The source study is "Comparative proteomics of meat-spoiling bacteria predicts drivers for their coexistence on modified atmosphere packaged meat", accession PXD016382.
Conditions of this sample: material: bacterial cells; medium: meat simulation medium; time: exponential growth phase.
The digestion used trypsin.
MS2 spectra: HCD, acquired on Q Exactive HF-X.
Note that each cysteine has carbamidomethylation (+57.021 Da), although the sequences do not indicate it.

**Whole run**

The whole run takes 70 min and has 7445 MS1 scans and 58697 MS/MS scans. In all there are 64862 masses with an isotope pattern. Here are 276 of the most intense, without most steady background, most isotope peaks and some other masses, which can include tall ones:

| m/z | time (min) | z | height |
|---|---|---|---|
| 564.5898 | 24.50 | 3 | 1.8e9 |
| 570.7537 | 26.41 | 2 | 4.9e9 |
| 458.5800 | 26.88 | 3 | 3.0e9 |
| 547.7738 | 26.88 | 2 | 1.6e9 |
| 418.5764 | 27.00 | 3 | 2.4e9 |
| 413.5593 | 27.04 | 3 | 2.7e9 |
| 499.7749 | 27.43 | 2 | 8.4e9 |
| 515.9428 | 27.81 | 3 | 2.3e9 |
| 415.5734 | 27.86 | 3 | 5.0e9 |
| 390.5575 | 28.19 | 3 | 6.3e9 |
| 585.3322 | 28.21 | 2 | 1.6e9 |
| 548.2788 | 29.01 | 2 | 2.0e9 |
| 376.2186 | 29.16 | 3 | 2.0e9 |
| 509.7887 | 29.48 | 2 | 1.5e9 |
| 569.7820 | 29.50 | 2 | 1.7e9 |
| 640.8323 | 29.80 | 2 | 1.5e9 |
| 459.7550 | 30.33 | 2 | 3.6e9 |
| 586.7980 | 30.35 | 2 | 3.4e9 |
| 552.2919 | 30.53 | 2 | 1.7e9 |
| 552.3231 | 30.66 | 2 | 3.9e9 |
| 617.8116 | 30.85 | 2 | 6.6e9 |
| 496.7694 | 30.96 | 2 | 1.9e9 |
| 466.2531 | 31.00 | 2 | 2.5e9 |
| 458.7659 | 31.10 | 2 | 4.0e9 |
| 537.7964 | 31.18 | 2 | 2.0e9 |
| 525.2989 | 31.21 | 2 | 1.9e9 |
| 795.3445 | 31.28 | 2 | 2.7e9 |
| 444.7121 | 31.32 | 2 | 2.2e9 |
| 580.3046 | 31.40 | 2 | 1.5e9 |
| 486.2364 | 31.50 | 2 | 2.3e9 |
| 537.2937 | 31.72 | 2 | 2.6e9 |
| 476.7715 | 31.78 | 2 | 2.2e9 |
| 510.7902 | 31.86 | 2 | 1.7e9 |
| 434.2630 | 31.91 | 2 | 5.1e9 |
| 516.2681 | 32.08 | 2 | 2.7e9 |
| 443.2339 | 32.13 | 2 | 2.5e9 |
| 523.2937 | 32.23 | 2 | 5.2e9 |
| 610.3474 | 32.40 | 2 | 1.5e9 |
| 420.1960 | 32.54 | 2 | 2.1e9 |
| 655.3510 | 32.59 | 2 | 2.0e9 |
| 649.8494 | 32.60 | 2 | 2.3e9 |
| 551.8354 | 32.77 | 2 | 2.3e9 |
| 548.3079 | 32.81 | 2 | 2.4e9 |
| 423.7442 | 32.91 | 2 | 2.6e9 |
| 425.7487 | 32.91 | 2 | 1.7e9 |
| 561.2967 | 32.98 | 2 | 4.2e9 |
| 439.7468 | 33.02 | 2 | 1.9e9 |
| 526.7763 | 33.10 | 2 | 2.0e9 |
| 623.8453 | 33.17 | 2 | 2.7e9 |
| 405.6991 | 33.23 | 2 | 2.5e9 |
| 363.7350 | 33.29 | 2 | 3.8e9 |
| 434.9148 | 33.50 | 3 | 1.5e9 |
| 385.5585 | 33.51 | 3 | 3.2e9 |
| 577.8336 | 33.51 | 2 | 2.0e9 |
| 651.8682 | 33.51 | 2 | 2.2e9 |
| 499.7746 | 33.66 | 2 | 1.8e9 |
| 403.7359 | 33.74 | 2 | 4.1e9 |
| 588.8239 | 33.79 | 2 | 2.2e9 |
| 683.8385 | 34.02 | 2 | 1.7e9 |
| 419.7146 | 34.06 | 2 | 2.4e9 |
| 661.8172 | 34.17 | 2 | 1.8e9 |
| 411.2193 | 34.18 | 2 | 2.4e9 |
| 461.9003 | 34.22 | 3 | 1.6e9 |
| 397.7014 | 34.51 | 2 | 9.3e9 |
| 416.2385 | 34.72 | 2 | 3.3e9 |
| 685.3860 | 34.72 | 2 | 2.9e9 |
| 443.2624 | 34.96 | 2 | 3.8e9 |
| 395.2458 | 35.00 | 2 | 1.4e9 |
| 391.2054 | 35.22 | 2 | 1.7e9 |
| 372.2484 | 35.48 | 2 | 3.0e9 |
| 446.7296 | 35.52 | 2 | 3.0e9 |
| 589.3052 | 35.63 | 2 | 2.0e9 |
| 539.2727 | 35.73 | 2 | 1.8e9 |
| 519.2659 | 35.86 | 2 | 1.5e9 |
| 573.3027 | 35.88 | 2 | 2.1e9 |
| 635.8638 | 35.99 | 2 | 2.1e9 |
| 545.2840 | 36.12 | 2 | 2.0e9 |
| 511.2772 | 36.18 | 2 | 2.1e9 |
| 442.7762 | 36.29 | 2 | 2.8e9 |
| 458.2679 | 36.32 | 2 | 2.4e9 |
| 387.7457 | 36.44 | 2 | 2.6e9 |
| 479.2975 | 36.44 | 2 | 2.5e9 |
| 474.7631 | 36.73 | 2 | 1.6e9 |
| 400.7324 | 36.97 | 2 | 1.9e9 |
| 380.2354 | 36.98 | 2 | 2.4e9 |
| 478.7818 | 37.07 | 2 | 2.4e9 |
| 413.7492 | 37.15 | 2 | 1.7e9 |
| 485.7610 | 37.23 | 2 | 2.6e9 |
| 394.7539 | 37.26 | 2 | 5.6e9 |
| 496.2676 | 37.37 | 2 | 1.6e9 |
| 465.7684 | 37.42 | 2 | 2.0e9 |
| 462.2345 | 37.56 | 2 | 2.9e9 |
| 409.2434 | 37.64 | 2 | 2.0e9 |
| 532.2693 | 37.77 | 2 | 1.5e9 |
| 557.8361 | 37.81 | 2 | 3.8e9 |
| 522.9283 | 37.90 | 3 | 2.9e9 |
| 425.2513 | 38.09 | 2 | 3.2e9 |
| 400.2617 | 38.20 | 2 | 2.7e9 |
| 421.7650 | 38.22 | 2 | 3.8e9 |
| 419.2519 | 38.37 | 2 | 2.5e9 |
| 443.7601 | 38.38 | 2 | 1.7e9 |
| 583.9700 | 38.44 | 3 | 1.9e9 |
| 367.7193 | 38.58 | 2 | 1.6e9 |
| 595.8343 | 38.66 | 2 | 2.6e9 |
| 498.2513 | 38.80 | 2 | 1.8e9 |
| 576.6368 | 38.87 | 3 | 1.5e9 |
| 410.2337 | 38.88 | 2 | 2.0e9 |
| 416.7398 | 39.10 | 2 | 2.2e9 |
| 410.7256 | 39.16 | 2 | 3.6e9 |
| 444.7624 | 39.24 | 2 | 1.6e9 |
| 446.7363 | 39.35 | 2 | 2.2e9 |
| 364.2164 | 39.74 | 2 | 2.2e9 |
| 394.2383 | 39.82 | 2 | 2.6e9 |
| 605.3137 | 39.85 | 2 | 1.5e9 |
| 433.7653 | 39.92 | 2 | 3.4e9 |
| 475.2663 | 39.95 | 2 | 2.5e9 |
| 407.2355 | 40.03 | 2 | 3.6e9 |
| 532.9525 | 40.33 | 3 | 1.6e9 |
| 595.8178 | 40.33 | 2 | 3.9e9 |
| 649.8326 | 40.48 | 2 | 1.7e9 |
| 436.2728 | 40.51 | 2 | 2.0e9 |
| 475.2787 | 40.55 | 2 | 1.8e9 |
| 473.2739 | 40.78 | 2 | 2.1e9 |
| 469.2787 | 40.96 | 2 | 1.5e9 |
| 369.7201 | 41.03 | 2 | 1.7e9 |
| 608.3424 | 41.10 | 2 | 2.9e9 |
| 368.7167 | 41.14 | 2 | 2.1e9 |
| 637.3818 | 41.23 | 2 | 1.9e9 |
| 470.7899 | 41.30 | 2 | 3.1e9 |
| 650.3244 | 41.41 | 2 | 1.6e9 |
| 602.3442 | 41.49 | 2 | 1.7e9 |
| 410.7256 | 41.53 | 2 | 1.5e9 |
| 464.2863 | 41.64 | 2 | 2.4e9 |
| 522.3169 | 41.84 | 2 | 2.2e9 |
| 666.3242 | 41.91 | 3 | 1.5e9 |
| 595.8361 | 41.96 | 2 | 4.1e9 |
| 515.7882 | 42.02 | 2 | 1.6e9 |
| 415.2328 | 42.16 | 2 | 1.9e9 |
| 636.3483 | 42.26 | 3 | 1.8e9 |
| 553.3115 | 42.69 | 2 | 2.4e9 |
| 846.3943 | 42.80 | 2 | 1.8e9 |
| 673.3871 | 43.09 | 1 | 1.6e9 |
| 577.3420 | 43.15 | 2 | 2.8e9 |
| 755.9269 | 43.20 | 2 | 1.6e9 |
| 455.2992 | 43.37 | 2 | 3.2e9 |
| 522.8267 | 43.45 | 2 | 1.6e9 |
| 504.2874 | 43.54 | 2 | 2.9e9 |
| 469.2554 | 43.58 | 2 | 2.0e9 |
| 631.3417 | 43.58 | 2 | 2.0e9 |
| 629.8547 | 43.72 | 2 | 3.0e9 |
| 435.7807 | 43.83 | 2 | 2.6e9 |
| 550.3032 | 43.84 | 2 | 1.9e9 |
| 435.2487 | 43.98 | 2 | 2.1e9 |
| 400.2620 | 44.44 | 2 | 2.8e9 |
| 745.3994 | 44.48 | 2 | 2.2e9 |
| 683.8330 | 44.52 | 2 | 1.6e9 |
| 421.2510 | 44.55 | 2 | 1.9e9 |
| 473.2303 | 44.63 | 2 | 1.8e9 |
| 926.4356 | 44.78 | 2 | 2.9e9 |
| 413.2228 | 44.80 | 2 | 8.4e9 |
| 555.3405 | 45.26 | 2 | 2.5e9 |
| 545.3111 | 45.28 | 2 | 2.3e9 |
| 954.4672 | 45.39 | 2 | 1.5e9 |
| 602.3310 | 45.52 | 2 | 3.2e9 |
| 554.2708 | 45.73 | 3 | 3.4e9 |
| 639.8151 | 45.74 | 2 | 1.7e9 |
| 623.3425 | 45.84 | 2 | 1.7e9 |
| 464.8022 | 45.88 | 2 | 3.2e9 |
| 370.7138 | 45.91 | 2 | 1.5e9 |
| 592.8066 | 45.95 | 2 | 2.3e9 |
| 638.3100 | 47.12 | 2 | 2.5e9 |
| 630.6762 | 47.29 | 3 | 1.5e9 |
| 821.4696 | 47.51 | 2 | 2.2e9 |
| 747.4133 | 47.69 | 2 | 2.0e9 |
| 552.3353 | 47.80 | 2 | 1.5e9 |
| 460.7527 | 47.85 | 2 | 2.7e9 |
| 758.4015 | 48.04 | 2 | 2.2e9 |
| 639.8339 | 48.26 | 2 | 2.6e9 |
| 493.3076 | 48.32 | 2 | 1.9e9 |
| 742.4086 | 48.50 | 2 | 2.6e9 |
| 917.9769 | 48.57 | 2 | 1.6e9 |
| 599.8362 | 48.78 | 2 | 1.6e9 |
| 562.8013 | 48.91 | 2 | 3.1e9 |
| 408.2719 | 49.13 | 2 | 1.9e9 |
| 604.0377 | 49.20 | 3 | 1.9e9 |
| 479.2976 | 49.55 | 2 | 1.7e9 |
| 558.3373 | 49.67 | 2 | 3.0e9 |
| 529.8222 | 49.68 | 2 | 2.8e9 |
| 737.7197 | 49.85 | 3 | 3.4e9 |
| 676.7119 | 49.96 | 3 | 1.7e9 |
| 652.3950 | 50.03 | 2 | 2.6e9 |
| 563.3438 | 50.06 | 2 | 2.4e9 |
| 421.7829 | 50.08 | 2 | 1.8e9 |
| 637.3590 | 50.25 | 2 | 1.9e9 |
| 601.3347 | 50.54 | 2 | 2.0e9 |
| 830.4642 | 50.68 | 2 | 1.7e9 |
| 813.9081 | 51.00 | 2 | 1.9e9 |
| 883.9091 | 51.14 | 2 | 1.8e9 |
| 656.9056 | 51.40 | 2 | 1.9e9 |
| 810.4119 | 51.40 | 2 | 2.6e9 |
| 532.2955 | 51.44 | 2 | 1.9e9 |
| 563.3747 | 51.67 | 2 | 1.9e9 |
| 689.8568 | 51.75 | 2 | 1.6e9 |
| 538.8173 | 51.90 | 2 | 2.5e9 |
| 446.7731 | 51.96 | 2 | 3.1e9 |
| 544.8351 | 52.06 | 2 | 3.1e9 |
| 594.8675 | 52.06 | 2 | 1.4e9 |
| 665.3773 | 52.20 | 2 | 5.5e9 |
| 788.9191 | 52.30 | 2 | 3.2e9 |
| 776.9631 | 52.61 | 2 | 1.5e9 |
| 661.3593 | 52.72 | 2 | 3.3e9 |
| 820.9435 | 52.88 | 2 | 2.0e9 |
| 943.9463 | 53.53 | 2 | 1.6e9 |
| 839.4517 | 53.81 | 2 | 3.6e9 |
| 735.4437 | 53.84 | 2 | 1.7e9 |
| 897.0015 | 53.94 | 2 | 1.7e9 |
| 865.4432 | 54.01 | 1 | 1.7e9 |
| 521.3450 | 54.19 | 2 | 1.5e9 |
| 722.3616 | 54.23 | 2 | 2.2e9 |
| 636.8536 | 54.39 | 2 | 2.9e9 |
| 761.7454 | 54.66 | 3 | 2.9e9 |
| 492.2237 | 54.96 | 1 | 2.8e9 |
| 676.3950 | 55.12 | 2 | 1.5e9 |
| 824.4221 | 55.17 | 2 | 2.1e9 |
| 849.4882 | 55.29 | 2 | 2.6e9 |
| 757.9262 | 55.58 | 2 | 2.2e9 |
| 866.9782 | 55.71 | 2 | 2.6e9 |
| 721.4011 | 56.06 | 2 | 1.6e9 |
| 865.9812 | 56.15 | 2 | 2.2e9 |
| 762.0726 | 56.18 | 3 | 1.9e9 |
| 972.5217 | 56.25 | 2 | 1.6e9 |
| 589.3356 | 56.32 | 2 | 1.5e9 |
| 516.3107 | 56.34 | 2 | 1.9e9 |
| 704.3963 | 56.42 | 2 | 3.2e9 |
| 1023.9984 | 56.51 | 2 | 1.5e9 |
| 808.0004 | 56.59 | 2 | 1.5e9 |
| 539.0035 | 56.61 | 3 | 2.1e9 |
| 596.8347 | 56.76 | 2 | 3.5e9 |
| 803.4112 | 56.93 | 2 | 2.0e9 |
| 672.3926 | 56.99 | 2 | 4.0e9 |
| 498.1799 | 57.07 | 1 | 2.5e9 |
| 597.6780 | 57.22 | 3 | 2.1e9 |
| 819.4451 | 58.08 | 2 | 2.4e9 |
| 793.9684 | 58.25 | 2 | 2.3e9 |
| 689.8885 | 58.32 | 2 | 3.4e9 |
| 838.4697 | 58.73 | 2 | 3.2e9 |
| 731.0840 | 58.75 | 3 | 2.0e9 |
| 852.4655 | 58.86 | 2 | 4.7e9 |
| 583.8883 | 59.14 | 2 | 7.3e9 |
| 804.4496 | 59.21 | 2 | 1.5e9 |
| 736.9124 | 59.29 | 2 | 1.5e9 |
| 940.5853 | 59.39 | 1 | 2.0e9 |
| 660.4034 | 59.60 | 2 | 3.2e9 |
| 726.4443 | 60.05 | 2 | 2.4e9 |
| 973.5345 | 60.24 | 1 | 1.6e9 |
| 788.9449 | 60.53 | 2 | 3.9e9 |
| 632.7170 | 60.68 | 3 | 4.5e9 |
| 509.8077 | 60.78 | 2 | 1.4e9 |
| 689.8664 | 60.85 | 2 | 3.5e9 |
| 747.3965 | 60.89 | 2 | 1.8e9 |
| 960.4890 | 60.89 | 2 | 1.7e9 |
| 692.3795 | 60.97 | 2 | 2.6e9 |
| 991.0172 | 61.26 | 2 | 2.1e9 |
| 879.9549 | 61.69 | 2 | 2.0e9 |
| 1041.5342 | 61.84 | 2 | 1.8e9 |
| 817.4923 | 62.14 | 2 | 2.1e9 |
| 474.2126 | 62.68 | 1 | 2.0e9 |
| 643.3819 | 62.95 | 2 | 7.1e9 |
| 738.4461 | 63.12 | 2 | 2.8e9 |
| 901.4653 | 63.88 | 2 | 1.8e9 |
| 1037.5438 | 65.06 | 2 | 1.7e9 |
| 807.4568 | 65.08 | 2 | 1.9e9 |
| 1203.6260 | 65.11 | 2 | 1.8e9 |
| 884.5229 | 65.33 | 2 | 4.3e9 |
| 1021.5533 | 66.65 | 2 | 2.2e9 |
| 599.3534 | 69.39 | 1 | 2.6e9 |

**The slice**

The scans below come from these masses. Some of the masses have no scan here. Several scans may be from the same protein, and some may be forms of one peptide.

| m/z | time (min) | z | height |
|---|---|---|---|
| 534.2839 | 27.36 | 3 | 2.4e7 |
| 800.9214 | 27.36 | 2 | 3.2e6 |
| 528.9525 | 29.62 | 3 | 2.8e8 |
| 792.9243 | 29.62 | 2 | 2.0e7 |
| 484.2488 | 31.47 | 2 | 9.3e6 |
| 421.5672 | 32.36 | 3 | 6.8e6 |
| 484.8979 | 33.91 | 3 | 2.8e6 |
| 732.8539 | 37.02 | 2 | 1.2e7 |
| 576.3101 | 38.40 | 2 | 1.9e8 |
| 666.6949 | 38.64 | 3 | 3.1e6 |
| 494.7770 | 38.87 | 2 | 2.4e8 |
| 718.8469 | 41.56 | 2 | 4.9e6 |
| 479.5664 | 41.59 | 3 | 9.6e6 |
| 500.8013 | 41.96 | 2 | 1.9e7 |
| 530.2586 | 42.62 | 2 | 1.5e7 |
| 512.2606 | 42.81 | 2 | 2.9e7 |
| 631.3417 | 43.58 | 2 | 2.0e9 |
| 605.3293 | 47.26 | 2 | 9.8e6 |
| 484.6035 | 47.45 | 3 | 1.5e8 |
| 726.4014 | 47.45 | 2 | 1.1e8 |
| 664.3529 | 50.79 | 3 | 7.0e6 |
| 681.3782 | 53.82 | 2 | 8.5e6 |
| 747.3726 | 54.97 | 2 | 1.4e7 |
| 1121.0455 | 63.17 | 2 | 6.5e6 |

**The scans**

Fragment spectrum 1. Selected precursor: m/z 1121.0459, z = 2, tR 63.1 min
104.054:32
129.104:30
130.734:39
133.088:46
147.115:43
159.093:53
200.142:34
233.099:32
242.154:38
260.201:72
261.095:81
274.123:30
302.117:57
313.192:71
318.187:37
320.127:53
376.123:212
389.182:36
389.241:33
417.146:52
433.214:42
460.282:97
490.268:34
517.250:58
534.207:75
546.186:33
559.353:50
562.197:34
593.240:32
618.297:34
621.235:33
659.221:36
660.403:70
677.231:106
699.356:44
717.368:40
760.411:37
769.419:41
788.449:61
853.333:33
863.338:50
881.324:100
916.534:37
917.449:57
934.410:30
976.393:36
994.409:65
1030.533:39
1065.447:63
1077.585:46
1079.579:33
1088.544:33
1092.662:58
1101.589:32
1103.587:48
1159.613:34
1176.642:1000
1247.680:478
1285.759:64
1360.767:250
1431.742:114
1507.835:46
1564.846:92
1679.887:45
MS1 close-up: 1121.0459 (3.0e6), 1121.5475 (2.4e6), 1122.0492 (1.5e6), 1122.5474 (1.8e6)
Fragment annotation: immonium M = 104.05, y1-H2O = 129.10, y1 = 147.12, immonium W = 159.09, a2 = 233.10, y2 = 260.20, b2 = 261.10, DW-CO internal = 274.12, DW internal = 302.12, GFL internal = 318.19, DGF internal = 320.13, b3 = 376.12, y3 = 389.24, DWD internal = 417.15, DGFL internal = 433.21, y4 = 460.28, PYQQ internal = 517.25, y5 = 559.35, PYQQT internal = 618.30, b5-H2O = 659.22, y6 = 660.40, b5 = 677.23, PYQQTV internal = 717.37, a7 = 853.33, b7 = 881.32, b8-H2O = 976.39, b8 = 994.41, b9 = 1065.45, y9 = 1079.58, y10-NH3 = 1159.61, y10 = 1176.64, y11 = 1247.68, y12 = 1360.77, y13 = 1507.84, y14 = 1564.85, y15 = 1679.89
Putative IDs:
1. MEDWDGFLAPYQQTVAELK (almost certain, 99%)
Protein: GTP diphosphokinase (relP, A0A1D2LK92)

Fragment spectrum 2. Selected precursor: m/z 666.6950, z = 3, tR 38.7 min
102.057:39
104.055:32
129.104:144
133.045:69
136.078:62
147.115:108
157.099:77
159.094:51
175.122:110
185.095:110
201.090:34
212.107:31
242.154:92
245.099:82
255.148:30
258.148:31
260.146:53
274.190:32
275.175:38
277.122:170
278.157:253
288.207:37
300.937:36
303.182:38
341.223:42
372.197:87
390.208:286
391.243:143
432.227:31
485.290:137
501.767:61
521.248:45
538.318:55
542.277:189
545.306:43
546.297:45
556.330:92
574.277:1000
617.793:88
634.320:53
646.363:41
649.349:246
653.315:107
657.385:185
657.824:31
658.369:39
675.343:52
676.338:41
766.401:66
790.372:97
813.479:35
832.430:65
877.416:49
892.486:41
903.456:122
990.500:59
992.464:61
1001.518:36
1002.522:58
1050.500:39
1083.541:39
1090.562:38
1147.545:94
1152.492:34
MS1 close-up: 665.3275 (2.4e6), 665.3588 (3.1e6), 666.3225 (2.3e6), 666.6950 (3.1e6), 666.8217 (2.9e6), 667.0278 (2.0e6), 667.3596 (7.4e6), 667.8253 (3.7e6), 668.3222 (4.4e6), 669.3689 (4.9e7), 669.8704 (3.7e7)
Fragment annotation: immonium M = 104.06, y1 = 175.12, y2 = 274.19, y5 = 485.29, y6 = 556.33, b21-H2O++ = 903.46
Putative IDs:
1. GGSVLMKPAAEGSGVTAGGPVR (less likely, 35%)
2. something else (more likely than not, 65%)
Protein: Small ribosomal subunit protein uS5 (rpsE, A0A1D2L5F4), if the peptide is right

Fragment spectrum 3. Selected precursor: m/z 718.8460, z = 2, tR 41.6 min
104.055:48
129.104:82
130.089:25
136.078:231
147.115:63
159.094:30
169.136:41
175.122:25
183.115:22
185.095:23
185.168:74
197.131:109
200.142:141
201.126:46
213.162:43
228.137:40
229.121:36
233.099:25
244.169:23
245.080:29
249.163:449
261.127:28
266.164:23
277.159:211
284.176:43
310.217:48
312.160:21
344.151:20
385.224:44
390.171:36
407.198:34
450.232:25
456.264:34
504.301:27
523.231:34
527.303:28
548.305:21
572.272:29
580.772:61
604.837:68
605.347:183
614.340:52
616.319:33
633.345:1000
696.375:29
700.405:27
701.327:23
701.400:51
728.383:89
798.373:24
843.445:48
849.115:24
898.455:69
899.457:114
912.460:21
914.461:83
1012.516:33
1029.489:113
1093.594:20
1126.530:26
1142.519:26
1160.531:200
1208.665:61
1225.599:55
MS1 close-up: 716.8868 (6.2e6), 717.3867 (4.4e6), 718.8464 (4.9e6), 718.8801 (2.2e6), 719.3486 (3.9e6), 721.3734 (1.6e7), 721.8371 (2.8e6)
Fragment annotation: immonium M = 104.06, y1-H2O = 129.10, y1-NH3 = 130.09, immonium Y = 136.08, y1 = 147.12, immonium W = 159.09, a2 = 249.16, y2-H2O = 266.16, b2 = 277.16, y2 = 284.18, y3 = 385.22, y4 = 456.26, b4 = 523.23, y5 = 527.30, y10++ = 580.77, y6 = 614.34, y7 = 728.38, y8 = 914.46, y9 = 1029.49, y10-H2O = 1142.52, y10 = 1160.53
Putative IDs:
1. YIMDWNSAATHK (almost certain, 99%)
Protein: Cardiolipin synthase (clsA, A0A2X0S7H1)

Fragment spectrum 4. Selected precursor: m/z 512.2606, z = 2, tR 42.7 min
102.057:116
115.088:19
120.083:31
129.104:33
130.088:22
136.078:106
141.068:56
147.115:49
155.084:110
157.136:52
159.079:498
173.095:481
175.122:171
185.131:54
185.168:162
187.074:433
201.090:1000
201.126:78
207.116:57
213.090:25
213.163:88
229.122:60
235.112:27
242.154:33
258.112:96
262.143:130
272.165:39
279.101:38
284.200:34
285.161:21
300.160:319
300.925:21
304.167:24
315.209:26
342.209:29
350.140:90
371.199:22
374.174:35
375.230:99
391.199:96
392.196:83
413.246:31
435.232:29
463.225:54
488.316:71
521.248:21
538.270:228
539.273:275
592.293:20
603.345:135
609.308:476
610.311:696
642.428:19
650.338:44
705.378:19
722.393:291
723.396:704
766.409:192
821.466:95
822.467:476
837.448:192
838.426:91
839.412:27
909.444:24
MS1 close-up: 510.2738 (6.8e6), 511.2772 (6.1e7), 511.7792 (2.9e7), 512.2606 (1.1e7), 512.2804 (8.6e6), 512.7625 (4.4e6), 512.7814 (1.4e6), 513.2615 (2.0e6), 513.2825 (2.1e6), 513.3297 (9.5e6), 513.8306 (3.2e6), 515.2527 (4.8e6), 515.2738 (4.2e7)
Fragment annotation: y1-H2O = 129.10, y1-NH3 = 130.09, immonium Y = 136.08, y1 = 147.12, a2 = 159.08, b2 = 187.07, b3 = 258.11, y2 = 262.14, DII internal = 342.21, AYD internal = 350.14, y3 = 375.23, AYDI internal = 463.23, y4 = 488.32, y5 = 603.35, y6 = 766.41, y7 = 837.45
Putative IDs:
1. DAAYDIIDK (almost certain, 99%)
Protein: L-lactate dehydrogenase (lctE, A0A1D2KFU4)

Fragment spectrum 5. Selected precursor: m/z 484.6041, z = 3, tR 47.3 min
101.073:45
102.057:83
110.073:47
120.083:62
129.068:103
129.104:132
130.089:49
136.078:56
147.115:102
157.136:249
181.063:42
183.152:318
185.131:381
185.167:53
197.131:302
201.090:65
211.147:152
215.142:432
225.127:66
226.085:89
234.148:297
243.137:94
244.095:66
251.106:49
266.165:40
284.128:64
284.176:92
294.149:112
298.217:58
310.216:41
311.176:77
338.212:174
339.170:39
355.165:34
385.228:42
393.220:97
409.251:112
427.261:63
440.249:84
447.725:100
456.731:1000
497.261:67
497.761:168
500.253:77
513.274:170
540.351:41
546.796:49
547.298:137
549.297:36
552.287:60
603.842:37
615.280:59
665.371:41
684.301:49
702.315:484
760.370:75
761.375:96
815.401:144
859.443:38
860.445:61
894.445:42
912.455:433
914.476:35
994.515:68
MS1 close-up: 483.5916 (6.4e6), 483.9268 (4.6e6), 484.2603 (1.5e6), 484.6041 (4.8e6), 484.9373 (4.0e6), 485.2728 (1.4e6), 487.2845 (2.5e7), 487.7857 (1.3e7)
Fragment annotation: a1 = 102.06, immonium H = 110.07, y1-H2O = 129.10, y1-NH3 = 130.09, y1 = 147.12, IA-CO internal = 157.14, LP-CO internal = 183.15, IA internal = 185.13, LP internal = 211.15, a2 = 215.14, b2-H2O = 225.13, b2 = 243.14, y2-H2O = 266.17, y2 = 284.18, IIA internal = 298.22, b3-H2O = 338.21, b4-H2O = 409.25, b4 = 427.26, y8-H2O++ = 447.73, y8++ = 456.73, y4 = 500.25, y9++ = 513.27, b5 = 540.35, y5 = 615.28, y6-H2O = 684.30, y6 = 702.32, y7 = 815.40, y8-H2O = 894.45, y8 = 912.46
Putative IDs:
1. EIIALPISDSEHK (almost certain, 99%)
Protein: L-lactate dehydrogenase (lctE, A0A1D2KFU4)

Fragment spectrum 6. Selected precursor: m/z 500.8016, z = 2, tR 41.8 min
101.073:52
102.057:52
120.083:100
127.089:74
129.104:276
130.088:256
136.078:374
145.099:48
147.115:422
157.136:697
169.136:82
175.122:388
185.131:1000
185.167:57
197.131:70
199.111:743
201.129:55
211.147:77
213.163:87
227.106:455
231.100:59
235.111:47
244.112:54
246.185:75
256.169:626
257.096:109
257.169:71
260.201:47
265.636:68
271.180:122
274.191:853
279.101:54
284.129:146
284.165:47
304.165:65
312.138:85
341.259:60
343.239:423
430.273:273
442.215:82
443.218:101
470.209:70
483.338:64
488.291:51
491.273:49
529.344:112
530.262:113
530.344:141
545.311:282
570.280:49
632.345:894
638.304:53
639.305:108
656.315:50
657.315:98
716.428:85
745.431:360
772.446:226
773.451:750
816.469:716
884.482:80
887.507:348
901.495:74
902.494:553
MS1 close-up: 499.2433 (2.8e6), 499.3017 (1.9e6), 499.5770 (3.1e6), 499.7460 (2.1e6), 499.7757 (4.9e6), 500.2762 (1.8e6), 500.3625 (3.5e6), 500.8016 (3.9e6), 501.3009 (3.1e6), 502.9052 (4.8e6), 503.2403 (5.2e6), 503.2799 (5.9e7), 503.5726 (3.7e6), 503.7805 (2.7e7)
Fragment annotation: a2 = 157.14, y1 = 175.12, b2 = 185.13, b3 = 256.17, y2 = 274.19, y4 = 488.29, y5 = 545.31, y6 = 632.35, y7 = 745.43, y8 = 816.47, y9 = 887.51
Putative IDs:
1. IAALSGVDVR (almost certain, 99%)
Protein: Cardiolipin synthase (clsA, A0A2X0S7H1)

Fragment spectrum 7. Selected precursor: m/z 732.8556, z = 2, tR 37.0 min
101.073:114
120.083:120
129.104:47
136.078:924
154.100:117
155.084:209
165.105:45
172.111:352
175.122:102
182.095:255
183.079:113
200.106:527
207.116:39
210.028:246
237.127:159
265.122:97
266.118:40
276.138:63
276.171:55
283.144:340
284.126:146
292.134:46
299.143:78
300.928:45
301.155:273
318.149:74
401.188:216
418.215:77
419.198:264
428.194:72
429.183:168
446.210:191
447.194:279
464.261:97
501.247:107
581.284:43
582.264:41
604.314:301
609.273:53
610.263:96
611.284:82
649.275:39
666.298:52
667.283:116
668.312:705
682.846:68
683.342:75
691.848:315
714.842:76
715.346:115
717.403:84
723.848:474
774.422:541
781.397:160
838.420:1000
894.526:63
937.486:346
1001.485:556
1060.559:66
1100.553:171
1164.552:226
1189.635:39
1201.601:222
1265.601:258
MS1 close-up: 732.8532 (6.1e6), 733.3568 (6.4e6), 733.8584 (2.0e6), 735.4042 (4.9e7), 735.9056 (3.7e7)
Fragment annotation: a1 = 101.07, immonium Y = 136.08, a2 = 172.11, y1 = 175.12, b2-H2O = 182.10, b2-NH3 = 183.08, b2 = 200.11, TY-CO internal = 237.13, TY internal = 265.12, y2 = 276.17, b3-H2O = 283.14, b3-NH3 = 284.13, b3 = 301.16, b4-H2O = 446.21, b4-NH3 = 447.19, y9++ = 501.25, y6-CH4SO = 604.31, b5-H2O = 609.27, b5-NH3 = 610.26, y5 = 611.28, b6-H2O = 666.30, b6-NH3 = 667.28, y6 = 668.31, y7-CH4SO = 717.40, prec-H2O++ = 723.85, y8-CH4SO = 774.42, y7 = 781.40, y8 = 838.42, y9-CH4SO = 937.49, y9 = 1001.49, y10-CH4SO = 1100.55, y10 = 1164.55, y11-CH4SO = 1201.60, y11 = 1265.60
Putative IDs:
1. QATYYGIGM[Oxidation]STTR (almost certain, 99%)
Protein: L-lactate dehydrogenase (lctE, A0A1D2KFU4)

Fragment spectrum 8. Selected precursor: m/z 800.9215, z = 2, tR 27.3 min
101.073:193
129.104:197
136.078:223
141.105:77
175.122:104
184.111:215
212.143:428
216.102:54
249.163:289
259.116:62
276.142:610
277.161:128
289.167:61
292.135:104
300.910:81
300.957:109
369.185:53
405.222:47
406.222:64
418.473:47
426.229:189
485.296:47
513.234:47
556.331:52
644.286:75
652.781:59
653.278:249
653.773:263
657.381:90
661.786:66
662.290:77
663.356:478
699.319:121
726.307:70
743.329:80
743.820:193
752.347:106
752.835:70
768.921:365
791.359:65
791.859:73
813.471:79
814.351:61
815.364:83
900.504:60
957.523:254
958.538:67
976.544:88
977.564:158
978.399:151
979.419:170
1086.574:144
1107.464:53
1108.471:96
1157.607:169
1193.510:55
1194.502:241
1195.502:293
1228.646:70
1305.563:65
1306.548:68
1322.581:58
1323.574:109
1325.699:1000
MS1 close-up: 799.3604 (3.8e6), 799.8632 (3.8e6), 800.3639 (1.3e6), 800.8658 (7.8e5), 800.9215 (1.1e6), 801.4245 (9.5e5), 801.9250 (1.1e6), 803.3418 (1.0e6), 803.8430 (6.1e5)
Fragment annotation: y1 = 175.12, b2-CH4SO = 212.14, b2-NH3 = 259.12, b2 = 276.14, PAAE internal = 369.19, b4-H2O = 426.23, y5 = 485.30, PAAEGS internal = 513.23, y6 = 556.33, y7 = 657.38, y15++ = 663.36, prec-CH4SO++ = 768.92, y9 = 813.47, y10 = 900.50, y11 = 957.52, y12 = 1086.57, y13 = 1157.61, y14 = 1228.65, y15 = 1325.70
Putative IDs:
1. M[Oxidation]KPAAEGSGVTAGGPVR (almost certain, 99%)
Protein: Small ribosomal subunit protein uS5 (rpsE, A0A1D2L5F4)

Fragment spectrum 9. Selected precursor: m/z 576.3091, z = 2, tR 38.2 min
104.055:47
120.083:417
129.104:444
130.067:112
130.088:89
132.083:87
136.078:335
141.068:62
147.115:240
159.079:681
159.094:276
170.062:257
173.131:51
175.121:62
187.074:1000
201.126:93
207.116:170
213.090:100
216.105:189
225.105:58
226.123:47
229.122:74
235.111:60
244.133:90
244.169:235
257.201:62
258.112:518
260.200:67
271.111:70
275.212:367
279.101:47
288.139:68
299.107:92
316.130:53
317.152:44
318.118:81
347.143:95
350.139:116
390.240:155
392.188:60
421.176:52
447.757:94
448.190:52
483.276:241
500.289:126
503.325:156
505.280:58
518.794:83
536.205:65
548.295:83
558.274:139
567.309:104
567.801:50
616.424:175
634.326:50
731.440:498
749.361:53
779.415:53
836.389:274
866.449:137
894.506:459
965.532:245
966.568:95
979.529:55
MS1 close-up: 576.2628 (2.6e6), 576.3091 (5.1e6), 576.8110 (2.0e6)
Against scan 4, this peptide measures about 128.10 Da heavier. Recurring here: scan 4's b2, b3 and y1. Shifted by that mass: scan 4's y2 to 390.24 (y3 here), y3 to 503.33 (y4 here), y5 to 731.44 (y6 here), y6 to 894.51 (y7 here).
Fragment annotation: y1-H2O = 129.10, y1-NH3 = 130.09, immonium Y = 136.08, y1 = 147.12, a2 = 159.08, b2 = 187.07, DI-CO internal = 201.13, AY-CO internal = 207.12, DI internal = 229.12, AY internal = 235.11, DK internal = 244.13, y2-H2O = 257.20, b3 = 258.11, y2 = 275.21, YD internal = 279.10, AYD internal = 350.14, y3 = 390.24, YDI internal = 392.19, b4 = 421.18, y7++ = 447.76, y8++ = 483.28, y4 = 503.33, y9++ = 518.79, b5 = 536.21, prec-H2O++ = 567.31, prec-NH3++ = 567.80, y6 = 731.44, y7 = 894.51
Putative IDs:
1. DAAYDIIDKK (almost certain, 99%)
Protein: L-lactate dehydrogenase (lctE, A0A1D2KFU4)

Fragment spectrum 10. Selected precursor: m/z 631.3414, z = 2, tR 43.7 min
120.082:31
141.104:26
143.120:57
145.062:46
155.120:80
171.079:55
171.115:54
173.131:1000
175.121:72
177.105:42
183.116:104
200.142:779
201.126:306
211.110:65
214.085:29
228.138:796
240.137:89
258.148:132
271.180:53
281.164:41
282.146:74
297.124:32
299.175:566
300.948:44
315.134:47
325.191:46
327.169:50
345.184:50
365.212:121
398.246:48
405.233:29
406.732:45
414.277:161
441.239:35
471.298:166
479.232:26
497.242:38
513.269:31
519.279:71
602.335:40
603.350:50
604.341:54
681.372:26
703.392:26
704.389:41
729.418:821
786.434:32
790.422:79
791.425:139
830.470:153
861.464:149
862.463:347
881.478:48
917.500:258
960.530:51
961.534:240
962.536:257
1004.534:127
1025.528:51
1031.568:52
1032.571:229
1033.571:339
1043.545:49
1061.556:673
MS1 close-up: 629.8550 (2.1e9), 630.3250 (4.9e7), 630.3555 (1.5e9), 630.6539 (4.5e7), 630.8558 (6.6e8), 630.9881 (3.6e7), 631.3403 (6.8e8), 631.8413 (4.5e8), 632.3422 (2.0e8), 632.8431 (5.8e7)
Fragment annotation: LG-CO internal = 143.12, GS internal = 145.06, LG internal = 171.12, a2 = 173.13, y1 = 175.12, b2-H2O = 183.12, b2 = 201.13, b3-H2O = 240.14, b3 = 258.15, PIN internal = 325.19, b4-H2O = 327.17, b4 = 345.18, y6++ = 365.21, y3 = 405.23, y7-H2O++ = 406.73, y4 = 519.28, y6 = 729.42, y7 = 830.47, y8 = 917.50, y9 = 1004.53, y10-H2O = 1043.55, y10 = 1061.56
Putative IDs:
1. SLGSSTPINMVR (almost certain, 99%)
Protein: Small ribosomal subunit protein uS5 (rpsE, A0A1D2L5F4)
Further peaks fit a co-eluting peptide: NLAVASTMGPGLK (2+, m/z 629.85): b2 = 228.14, b3 = 299.18, b4 = 398.25, y4 = 414.28, y5 = 471.30, y7 = 703.39, y8 = 790.42, y9 = 861.46, y10 = 960.53, y11 = 1031.57

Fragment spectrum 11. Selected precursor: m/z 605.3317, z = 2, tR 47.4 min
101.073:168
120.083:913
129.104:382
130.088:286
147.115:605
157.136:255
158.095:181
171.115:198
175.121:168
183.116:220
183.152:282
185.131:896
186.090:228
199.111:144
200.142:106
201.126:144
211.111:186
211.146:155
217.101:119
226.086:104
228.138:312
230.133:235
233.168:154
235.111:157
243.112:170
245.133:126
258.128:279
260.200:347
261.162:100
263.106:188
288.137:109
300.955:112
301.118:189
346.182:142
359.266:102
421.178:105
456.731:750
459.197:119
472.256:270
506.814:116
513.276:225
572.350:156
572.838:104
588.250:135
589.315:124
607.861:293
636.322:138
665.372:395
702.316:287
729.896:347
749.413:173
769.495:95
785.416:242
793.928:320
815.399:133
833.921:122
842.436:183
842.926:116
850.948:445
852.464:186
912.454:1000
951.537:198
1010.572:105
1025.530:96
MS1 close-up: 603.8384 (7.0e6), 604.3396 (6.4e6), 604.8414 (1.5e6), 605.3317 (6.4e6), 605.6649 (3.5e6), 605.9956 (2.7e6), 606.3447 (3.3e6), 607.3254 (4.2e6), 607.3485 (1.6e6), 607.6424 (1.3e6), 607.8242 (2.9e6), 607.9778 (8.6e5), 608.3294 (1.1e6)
Compared with scan 5, the neutral mass is about 242.14 Da lighter. Shared peaks include that scan's y1, y6, y7, y8, y8++ and y9++.
Fragment annotation: y1-H2O = 129.10, y1-NH3 = 130.09, y1 = 147.12, a2 = 157.14, b2 = 185.13, y8++ = 456.73, y9++ = 513.28, y6 = 702.32, y7 = 815.40, y8 = 912.45
Putative IDs:
1. IALPISDSEHK (highly likely, 90%)
Protein: L-lactate dehydrogenase (lctE, A0A1D2KFU4)

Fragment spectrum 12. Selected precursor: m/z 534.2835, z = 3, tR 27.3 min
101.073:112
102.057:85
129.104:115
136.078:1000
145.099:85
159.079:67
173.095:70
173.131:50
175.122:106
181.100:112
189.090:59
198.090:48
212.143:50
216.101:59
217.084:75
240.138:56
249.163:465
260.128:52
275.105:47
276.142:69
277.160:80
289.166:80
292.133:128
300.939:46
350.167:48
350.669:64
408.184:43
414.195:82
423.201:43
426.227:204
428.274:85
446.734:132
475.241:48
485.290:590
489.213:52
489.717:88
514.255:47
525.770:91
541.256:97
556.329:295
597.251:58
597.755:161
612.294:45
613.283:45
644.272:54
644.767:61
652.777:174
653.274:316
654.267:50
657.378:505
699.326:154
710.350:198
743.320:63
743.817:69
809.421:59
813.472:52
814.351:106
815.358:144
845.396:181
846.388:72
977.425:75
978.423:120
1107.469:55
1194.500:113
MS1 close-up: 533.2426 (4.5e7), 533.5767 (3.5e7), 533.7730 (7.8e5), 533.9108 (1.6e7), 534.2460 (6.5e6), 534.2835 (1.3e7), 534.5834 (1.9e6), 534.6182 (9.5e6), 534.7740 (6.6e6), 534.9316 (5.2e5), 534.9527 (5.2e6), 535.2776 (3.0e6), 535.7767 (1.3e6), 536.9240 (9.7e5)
Same neutral mass as scan 8, at another charge and at about the same time. Shared peaks include scan 8's b2, y1, y5, y6, y7 and y9.
Fragment annotation: immonium E = 102.06, y1 = 175.12, b2-CH4SO = 212.14, PAA internal = 240.14, b2 = 276.14, b9-H2O++ = 414.20, b9++ = 423.20, b4-H2O = 426.23, y5 = 485.29, b11-H2O++ = 514.26, y6 = 556.33, y7 = 657.38, y9 = 813.47, b9 = 845.40
Putative IDs:
1. M[Oxidation]KPAAEGSGVTAGGPVR (highly likely, 90%)
Protein: Small ribosomal subunit protein uS5 (rpsE, A0A1D2L5F4)

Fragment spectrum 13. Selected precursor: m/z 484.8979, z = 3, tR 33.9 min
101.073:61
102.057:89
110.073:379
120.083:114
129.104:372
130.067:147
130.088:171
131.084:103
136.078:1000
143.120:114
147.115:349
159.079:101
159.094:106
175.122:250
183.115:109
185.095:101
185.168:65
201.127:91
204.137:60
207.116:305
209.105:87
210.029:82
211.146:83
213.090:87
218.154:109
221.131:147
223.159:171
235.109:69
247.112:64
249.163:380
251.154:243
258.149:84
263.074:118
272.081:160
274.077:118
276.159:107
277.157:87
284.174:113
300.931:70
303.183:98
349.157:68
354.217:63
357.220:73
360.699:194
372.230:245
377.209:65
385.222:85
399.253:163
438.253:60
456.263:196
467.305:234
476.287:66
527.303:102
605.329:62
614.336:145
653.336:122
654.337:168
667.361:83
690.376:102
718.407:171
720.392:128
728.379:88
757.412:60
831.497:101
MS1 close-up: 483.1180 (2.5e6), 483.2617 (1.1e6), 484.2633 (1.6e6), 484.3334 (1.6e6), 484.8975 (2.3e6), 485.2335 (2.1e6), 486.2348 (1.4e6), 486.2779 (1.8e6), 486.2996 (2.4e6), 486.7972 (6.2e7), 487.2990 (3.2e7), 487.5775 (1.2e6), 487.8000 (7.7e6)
Against scan 3, the neutral mass is about 15.99 Da heavier. Shared peaks include scan 3's b2, y1, y2, y3, y4, y5, y6 and y7.
Fragment annotation: immonium H = 110.07, y1-H2O = 129.10, y1-NH3 = 130.09, immonium Y = 136.08, y1 = 147.12, immonium W = 159.09, a2 = 249.16, b2 = 277.16, y2 = 284.17, y3 = 385.22, y4-H2O = 438.25, y4 = 456.26, y5 = 527.30, y6 = 614.34, y7 = 728.38
Putative IDs:
1. YIM[Oxidation]DWNSAATHK (almost certain, 99%)
Protein: Cardiolipin synthase (clsA, A0A2X0S7H1)

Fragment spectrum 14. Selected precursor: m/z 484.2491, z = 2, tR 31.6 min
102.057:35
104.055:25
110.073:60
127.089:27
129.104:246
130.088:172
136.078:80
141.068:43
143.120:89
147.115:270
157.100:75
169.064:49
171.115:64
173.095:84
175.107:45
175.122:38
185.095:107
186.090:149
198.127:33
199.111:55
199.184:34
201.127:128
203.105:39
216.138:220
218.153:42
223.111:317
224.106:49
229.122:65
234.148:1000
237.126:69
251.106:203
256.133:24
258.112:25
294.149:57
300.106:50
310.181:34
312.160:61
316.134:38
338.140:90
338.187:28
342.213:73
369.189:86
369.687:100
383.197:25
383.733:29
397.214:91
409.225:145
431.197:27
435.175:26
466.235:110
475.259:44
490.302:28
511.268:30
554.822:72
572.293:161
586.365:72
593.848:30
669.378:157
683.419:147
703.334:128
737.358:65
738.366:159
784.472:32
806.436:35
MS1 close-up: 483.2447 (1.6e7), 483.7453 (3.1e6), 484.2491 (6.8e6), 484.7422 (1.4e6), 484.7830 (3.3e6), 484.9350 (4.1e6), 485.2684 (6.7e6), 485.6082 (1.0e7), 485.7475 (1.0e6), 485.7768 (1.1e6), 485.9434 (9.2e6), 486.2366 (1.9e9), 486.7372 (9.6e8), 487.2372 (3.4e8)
Fragment annotation: nothing assigned
Putative IDs: not identified

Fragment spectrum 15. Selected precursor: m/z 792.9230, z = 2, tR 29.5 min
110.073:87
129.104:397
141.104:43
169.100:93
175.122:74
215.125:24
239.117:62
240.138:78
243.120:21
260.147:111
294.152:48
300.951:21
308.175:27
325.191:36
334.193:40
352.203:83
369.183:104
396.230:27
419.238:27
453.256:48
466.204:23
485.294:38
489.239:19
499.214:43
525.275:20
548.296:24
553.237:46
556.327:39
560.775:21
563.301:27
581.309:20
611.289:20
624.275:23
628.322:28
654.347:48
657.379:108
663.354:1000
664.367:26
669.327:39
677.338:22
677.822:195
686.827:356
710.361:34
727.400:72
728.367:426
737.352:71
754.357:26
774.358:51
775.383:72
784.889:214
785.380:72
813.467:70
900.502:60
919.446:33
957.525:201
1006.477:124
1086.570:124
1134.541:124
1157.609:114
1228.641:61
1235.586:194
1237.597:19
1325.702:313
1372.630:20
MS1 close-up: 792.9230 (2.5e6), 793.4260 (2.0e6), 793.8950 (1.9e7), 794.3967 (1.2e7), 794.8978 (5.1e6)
Relative to scan 8, the neutral mass is about 16.00 Da lighter. The peaks in common include scan 8's y9, y10, y11, y12, y13, y14, y15 and y15++. Shifted by that mass: scan 8's b2 to 260.15.
Fragment annotation: PA-CO internal = 141.10, PA internal = 169.10, y1 = 175.12, PAA internal = 240.14, b2-NH3 = 243.12, b2 = 260.15, PAAE internal = 369.18, y5 = 485.29, y6 = 556.33, b6-NH3 = 611.29, b6 = 628.32, y15-H2O++ = 654.35, y7 = 657.38, y15++ = 663.35, y16++ = 727.40, y9 = 813.47, y10 = 900.50, y11 = 957.53, y12 = 1086.57, y13 = 1157.61, y14 = 1228.64, y15 = 1325.70
Putative IDs:
1. MKPAAEGSGVTAGGPVR (almost certain, 99%)
Protein: Small ribosomal subunit protein uS5 (rpsE, A0A1D2L5F4)

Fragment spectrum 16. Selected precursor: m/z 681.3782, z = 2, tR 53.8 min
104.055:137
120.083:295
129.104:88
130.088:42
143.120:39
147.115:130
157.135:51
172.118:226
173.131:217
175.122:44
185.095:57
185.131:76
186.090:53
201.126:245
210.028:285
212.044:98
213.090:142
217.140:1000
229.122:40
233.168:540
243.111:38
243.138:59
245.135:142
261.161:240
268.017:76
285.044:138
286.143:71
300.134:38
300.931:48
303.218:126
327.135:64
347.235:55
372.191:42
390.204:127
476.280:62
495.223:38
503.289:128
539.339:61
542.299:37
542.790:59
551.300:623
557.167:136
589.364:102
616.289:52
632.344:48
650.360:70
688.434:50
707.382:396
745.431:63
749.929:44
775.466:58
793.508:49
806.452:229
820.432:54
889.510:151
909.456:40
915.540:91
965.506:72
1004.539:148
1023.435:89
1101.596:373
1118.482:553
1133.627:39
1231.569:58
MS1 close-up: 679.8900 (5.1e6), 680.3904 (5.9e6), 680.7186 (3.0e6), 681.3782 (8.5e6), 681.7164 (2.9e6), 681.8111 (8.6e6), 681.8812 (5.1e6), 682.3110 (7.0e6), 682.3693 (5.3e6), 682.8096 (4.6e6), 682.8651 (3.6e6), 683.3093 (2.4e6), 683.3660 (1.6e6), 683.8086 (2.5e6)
Fragment annotation: immonium F = 120.08, y1-H2O = 129.10, y1-NH3 = 130.09, y1 = 147.12, a2 = 233.17, b2 = 261.16, PDN internal = 327.14, y3 = 347.24, y4 = 476.28, y10-H2O++ = 542.30, y10-NH3++ = 542.79, y10++ = 551.30, y5 = 589.36, y6 = 688.43, y7 = 775.47, y8 = 889.51, y9 = 1004.54, y10 = 1101.60
Putative IDs:
1. FIPDNSVLESLK (almost certain, 99%)
Protein: Cardiolipin synthase (clsA, A0A2X0S7H1)

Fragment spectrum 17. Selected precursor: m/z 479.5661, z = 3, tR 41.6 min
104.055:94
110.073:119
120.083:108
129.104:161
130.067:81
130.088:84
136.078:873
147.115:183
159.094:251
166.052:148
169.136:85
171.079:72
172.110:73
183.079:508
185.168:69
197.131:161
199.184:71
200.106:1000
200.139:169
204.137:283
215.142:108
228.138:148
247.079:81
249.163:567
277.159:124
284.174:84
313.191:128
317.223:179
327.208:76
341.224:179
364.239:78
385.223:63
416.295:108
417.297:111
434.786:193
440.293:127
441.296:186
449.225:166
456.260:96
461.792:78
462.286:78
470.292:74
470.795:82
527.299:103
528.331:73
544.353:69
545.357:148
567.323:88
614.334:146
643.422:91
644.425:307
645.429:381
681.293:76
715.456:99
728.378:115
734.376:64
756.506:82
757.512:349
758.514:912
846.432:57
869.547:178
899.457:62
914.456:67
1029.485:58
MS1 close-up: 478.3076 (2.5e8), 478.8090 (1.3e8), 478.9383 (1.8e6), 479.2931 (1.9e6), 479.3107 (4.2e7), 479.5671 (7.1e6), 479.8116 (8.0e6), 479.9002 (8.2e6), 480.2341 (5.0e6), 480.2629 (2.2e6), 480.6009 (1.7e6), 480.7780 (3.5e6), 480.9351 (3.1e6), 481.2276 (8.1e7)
The same neutral mass as scan 3, at another charge and at about the same time. The peaks in common include scan 3's y2, y3, y4, y5, y6, y7, y8 and y9.
Fragment annotation: immonium M = 104.06, immonium H = 110.07, y1-H2O = 129.10, y1-NH3 = 130.09, immonium Y = 136.08, y1 = 147.12, immonium W = 159.09, a2 = 249.16, b2 = 277.16, y2 = 284.17, y3 = 385.22, y4 = 456.26, y5 = 527.30, y6 = 614.33, y7 = 728.38, y8 = 914.46, y9 = 1029.49
Putative IDs:
1. YIMDWNSAATHK (almost certain, 99%)
Protein: Cardiolipin synthase (clsA, A0A2X0S7H1)
Further peaks fit a co-eluting peptide: AQLVQVIGK (2+, m/z 478.31): b2 = 200.11, y2 = 204.14, b3 = 313.19, y3 = 317.22, y5 = 544.35, y6 = 643.42, y7 = 756.51

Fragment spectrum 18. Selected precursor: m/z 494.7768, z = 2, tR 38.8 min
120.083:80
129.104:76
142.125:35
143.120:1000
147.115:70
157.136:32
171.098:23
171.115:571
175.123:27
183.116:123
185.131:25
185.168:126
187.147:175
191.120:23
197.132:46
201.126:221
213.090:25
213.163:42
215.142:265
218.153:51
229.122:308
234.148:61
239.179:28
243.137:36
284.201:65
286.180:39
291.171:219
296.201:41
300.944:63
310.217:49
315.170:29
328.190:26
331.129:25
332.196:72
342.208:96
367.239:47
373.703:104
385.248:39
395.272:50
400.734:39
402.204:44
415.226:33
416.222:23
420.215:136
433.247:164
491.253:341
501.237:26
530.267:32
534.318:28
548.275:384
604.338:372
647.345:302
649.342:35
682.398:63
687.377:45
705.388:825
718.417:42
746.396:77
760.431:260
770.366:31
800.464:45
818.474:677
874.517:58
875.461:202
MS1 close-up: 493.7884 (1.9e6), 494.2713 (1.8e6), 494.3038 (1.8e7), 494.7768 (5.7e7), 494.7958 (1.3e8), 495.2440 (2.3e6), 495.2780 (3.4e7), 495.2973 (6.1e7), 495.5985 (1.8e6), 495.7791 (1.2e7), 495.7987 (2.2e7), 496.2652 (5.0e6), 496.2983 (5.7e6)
Fragment annotation: y1-H2O = 129.10, y1 = 147.12, a2 = 201.13, y2 = 218.15, b2 = 229.12, y3-NH3 = 315.17, DLV internal = 328.19, DTN internal = 331.13, y3 = 332.20, b3 = 342.21, y4-NH3 = 416.22, y4 = 433.25, y5-H2O = 530.27, y5 = 548.28, y6 = 647.35, y7 = 760.43, y8 = 875.46
Putative IDs:
1. LDLVDTNAK (almost certain, 99%)
Protein: L-lactate dehydrogenase (lctE, A0A1D2KFU4)
Further peaks fit a co-eluting peptide: AVITLAEGSK (2+, m/z 494.79): b2 = 171.12, y2 = 234.15, b3 = 284.20, y3 = 291.17, b4 = 385.25, y4 = 420.22, y5 = 491.25, y6 = 604.34, y7 = 705.39, y8 = 818.47

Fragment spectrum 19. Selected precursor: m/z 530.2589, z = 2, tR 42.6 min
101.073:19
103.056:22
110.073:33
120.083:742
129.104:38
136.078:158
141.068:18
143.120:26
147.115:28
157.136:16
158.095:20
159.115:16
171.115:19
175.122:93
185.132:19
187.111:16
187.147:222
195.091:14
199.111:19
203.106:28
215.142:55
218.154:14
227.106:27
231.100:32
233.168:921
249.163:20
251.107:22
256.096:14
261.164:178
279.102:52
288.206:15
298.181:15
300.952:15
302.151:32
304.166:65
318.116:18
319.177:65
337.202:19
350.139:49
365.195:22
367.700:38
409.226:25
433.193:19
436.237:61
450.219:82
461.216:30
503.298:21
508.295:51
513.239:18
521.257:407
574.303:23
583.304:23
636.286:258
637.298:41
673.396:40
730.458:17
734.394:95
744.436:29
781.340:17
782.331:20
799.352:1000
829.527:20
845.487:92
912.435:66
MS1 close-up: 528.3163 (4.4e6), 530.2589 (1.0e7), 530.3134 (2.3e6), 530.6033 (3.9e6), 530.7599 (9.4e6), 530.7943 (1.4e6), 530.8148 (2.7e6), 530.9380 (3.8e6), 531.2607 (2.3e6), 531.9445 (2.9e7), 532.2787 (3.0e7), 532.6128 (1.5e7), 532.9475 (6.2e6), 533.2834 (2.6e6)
Fragment annotation: immonium F = 120.08, immonium Y = 136.08, y1-NH3 = 158.10, y1 = 175.12, a2 = 233.17, YD-CO internal = 251.11, b2 = 261.16, YD internal = 279.10, y3-NH3 = 302.15, DAM internal = 318.12, y3 = 319.18, YDA internal = 350.14, y4-NH3 = 433.19, y4 = 450.22, y5 = 521.26, y6 = 636.29, y7-H2O = 781.34, y7-NH3 = 782.33, y7 = 799.35, y8 = 912.44
Putative IDs:
1. FIYDAMGSR (almost certain, 99%)
Protein: Cardiolipin synthase (clsA, A0A2X0S7H1)
Further peaks fit a co-eluting peptide: HGGIAFGTDPEVAYR (3+, m/z 530.60): b2 = 195.09, y3 = 409.23, b5 = 436.24, y4 = 508.30, b6 = 583.30, y6 = 734.39

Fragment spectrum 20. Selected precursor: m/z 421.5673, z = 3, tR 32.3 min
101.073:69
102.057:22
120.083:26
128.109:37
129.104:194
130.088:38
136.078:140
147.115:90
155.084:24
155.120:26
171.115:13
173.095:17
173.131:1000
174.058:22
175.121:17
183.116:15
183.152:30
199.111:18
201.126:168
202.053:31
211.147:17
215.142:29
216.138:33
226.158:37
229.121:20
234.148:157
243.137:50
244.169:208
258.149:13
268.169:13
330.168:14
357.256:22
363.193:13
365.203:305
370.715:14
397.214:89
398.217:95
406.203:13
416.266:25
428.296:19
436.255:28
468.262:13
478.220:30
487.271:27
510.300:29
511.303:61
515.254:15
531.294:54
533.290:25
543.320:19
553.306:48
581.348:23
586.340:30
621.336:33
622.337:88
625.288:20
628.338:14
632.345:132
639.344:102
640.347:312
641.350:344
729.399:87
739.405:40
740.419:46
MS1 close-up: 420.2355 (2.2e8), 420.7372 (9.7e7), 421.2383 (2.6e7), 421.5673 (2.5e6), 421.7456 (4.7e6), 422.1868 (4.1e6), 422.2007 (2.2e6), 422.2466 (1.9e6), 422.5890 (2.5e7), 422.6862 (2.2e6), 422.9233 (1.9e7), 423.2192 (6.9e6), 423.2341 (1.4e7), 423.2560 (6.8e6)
Fragment annotation: nothing assigned
Putative IDs: unknown

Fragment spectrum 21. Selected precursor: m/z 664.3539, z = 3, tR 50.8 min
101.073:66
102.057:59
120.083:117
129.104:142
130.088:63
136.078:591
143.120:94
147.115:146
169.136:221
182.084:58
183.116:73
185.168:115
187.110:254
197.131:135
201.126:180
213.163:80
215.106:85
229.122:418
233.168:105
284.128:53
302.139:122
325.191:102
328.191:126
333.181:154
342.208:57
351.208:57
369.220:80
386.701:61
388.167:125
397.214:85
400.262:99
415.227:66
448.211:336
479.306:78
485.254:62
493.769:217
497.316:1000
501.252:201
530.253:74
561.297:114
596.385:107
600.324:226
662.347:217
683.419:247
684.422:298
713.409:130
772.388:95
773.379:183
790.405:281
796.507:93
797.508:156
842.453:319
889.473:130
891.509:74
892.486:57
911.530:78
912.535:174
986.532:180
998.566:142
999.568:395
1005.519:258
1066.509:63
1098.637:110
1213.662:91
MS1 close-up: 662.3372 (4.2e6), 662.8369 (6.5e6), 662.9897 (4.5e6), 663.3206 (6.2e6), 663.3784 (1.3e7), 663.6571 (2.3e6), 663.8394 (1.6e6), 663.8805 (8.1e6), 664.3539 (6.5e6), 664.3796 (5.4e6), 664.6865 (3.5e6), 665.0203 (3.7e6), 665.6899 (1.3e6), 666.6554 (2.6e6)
Fragment annotation: immonium Q = 101.07, immonium E = 102.06, y1-H2O = 129.10, y1-NH3 = 130.09, immonium Y = 136.08, y1 = 147.12, PVQ internal = 325.19, y3 = 333.18, VIE internal = 342.21, y7-H2O++ = 386.70, b3 = 388.17, y4 = 448.21, y9-NH3++ = 485.25, y9++ = 493.77, b4 = 501.25, y5 = 561.30, b5 = 600.32, y6 = 662.35, b6 = 713.41, y7-H2O = 772.39, y7-NH3 = 773.38, y7 = 790.41, b7 = 842.45, y8 = 889.47, y9 = 986.53, b8 = 1005.52
Putative IDs:
1. SYHLVIEYPVQTIN[Deamidated]GEK (almost certain, 99%)
Protein: GTP diphosphokinase (relP, A0A1D2LK92)

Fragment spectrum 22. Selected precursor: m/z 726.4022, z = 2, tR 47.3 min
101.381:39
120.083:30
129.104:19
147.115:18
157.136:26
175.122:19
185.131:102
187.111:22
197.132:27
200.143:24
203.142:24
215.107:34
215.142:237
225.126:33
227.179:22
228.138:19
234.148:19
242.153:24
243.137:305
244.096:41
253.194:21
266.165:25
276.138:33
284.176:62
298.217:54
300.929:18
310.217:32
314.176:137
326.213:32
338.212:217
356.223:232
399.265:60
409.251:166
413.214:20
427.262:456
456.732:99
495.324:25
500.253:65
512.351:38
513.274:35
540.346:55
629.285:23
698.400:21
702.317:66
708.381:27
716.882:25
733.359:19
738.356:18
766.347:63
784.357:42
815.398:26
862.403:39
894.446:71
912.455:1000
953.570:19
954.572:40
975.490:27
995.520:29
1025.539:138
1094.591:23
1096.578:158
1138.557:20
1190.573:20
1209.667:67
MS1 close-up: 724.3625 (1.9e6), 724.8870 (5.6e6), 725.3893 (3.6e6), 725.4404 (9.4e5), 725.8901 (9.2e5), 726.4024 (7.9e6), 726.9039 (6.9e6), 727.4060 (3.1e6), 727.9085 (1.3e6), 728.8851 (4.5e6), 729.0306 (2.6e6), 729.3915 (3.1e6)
Same neutral mass as scan 5, in a different charge state and at about the same time. Shared peaks include scan 5's y1, y2, y4, y6, y7, y8, y8++ and y9++.
Fragment annotation: y1-H2O = 129.10, y1 = 147.12, IA-CO internal = 157.14, IA internal = 185.13, a2 = 215.14, b2-H2O = 225.13, II internal = 227.18, b2 = 243.14, y2-H2O = 266.17, y2 = 284.18, IIA internal = 298.22, b3-H2O = 338.21, b3 = 356.22, a4 = 399.27, b4-H2O = 409.25, b4 = 427.26, y8++ = 456.73, y4 = 500.25, a5 = 512.35, y9++ = 513.27, b5 = 540.35, PISDSE internal = 629.29, y6 = 702.32, y7 = 815.40, y8-H2O = 894.45, y8 = 912.46, y9 = 1025.54, y10 = 1096.58, y11 = 1209.67
Putative IDs:
1. EIIALPISDSEHK (almost certain, 99%)
Protein: L-lactate dehydrogenase (lctE, A0A1D2KFU4)

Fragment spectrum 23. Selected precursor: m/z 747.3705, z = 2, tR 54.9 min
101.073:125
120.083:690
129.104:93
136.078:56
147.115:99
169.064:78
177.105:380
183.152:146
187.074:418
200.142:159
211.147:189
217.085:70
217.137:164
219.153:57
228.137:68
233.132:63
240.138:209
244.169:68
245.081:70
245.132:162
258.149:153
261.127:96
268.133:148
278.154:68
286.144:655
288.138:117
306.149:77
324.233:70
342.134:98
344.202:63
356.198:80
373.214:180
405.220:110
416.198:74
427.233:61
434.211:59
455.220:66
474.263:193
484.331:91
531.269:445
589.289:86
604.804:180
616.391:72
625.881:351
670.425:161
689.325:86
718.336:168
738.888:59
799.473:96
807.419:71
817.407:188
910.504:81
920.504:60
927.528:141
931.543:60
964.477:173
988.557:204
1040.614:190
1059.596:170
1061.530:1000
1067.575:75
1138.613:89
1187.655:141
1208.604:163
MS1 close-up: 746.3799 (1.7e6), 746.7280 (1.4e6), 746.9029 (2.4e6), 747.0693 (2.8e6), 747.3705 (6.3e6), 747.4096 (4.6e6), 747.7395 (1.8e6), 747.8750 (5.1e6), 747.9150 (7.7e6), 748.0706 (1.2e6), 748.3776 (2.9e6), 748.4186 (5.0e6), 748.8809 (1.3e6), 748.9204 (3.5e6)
Fragment annotation: immonium F = 120.08, y1-H2O = 129.10, y1 = 147.12, b2-H2O = 169.06, b2 = 187.07, DT internal = 217.09, FP-CO internal = 217.14, ED internal = 245.08, FP internal = 245.13, a3 = 258.15, b3-H2O = 268.13, b3 = 286.14, VFP internal = 344.20, y3 = 373.21, y4 = 474.26, y9++ = 531.27, y5 = 589.29, y10++ = 604.80, PFVEDT internal = 689.33, y6 = 718.34, y7 = 817.41, y8 = 964.48, y9 = 1061.53, y10 = 1208.60
Putative IDs:
1. EGVFPFVEDTPEK (almost certain, 99%)
Protein: Cardiolipin synthase (clsA, A0A2X0S7H1)
Further peaks fit a co-eluting peptide: NLQAFLTDETLTK (2+, m/z 747.41): b2 = 228.14, b3 = 356.20, b4 = 427.23, y7 = 807.42, y8 = 920.50, y9 = 1067.58, y10 = 1138.61

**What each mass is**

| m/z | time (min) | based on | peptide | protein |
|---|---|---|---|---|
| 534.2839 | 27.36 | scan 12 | M[Oxidation]KPAAEGSGVTAGGPVR | rpsE |
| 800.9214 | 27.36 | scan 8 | M[Oxidation]KPAAEGSGVTAGGPVR | rpsE |
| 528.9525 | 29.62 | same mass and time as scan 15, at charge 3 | MKPAAEGSGVTAGGPVR | rpsE |
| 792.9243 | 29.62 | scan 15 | MKPAAEGSGVTAGGPVR | rpsE |
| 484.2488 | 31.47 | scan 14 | unknown | - |
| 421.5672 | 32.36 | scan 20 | unknown | - |
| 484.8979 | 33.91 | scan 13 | YIM[Oxidation]DWNSAATHK | clsA |
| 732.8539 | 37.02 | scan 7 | QATYYGIGM[Oxidation]STTR | lctE |
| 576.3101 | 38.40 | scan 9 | DAAYDIIDKK | lctE |
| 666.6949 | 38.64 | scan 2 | GGSVLMKPAAEGSGVTAGGPVR (only a guess) | rpsE, if the peptide is right |
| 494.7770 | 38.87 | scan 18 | LDLVDTNAK | lctE |
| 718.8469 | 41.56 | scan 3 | YIMDWNSAATHK | clsA |
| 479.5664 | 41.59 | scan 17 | YIMDWNSAATHK | clsA |
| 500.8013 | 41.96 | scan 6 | IAALSGVDVR | clsA |
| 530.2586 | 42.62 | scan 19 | FIYDAMGSR | clsA |
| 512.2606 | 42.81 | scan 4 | DAAYDIIDK | lctE |
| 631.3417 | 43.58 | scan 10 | SLGSSTPINMVR | rpsE |
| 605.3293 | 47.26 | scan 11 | IALPISDSEHK | lctE |
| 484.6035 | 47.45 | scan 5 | EIIALPISDSEHK | lctE |
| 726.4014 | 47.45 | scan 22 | EIIALPISDSEHK | lctE |
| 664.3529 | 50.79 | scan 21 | SYHLVIEYPVQTIN[Deamidated]GEK | relP |
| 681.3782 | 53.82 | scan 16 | FIPDNSVLESLK | clsA |
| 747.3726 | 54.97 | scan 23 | EGVFPFVEDTPEK | clsA |
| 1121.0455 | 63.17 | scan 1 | MEDWDGFLAPYQQTVAELK | relP |

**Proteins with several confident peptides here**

- Scans 1 and 21: 2 peptides of GTP diphosphokinase (relP, A0A1D2LK92). These scans cover residues 1-19 and 117-133 of its 216 residues.
- Scans 3, 6, 13, 16, 17, 19 and 23: 5 peptides of Cardiolipin synthase (clsA, A0A2X0S7H1). These scans cover residues 90-102, 180-188, 276-287 and 346-367 of its 488 residues.
- Scans 4, 5, 7, 9, 11, 18 and 22: 6 peptides of L-lactate dehydrogenase (lctE, A0A1D2KFU4). These scans cover residues 92-100, 216-238 and 281-293 of its 310 residues.
- Scans 8, 10, 12 and 15: 2 peptides of Small ribosomal subunit protein uS5 (rpsE, A0A1D2L5F4). These scans cover residues 97-113 and 128-139 of its 167 residues. Scan 2 may belong here too.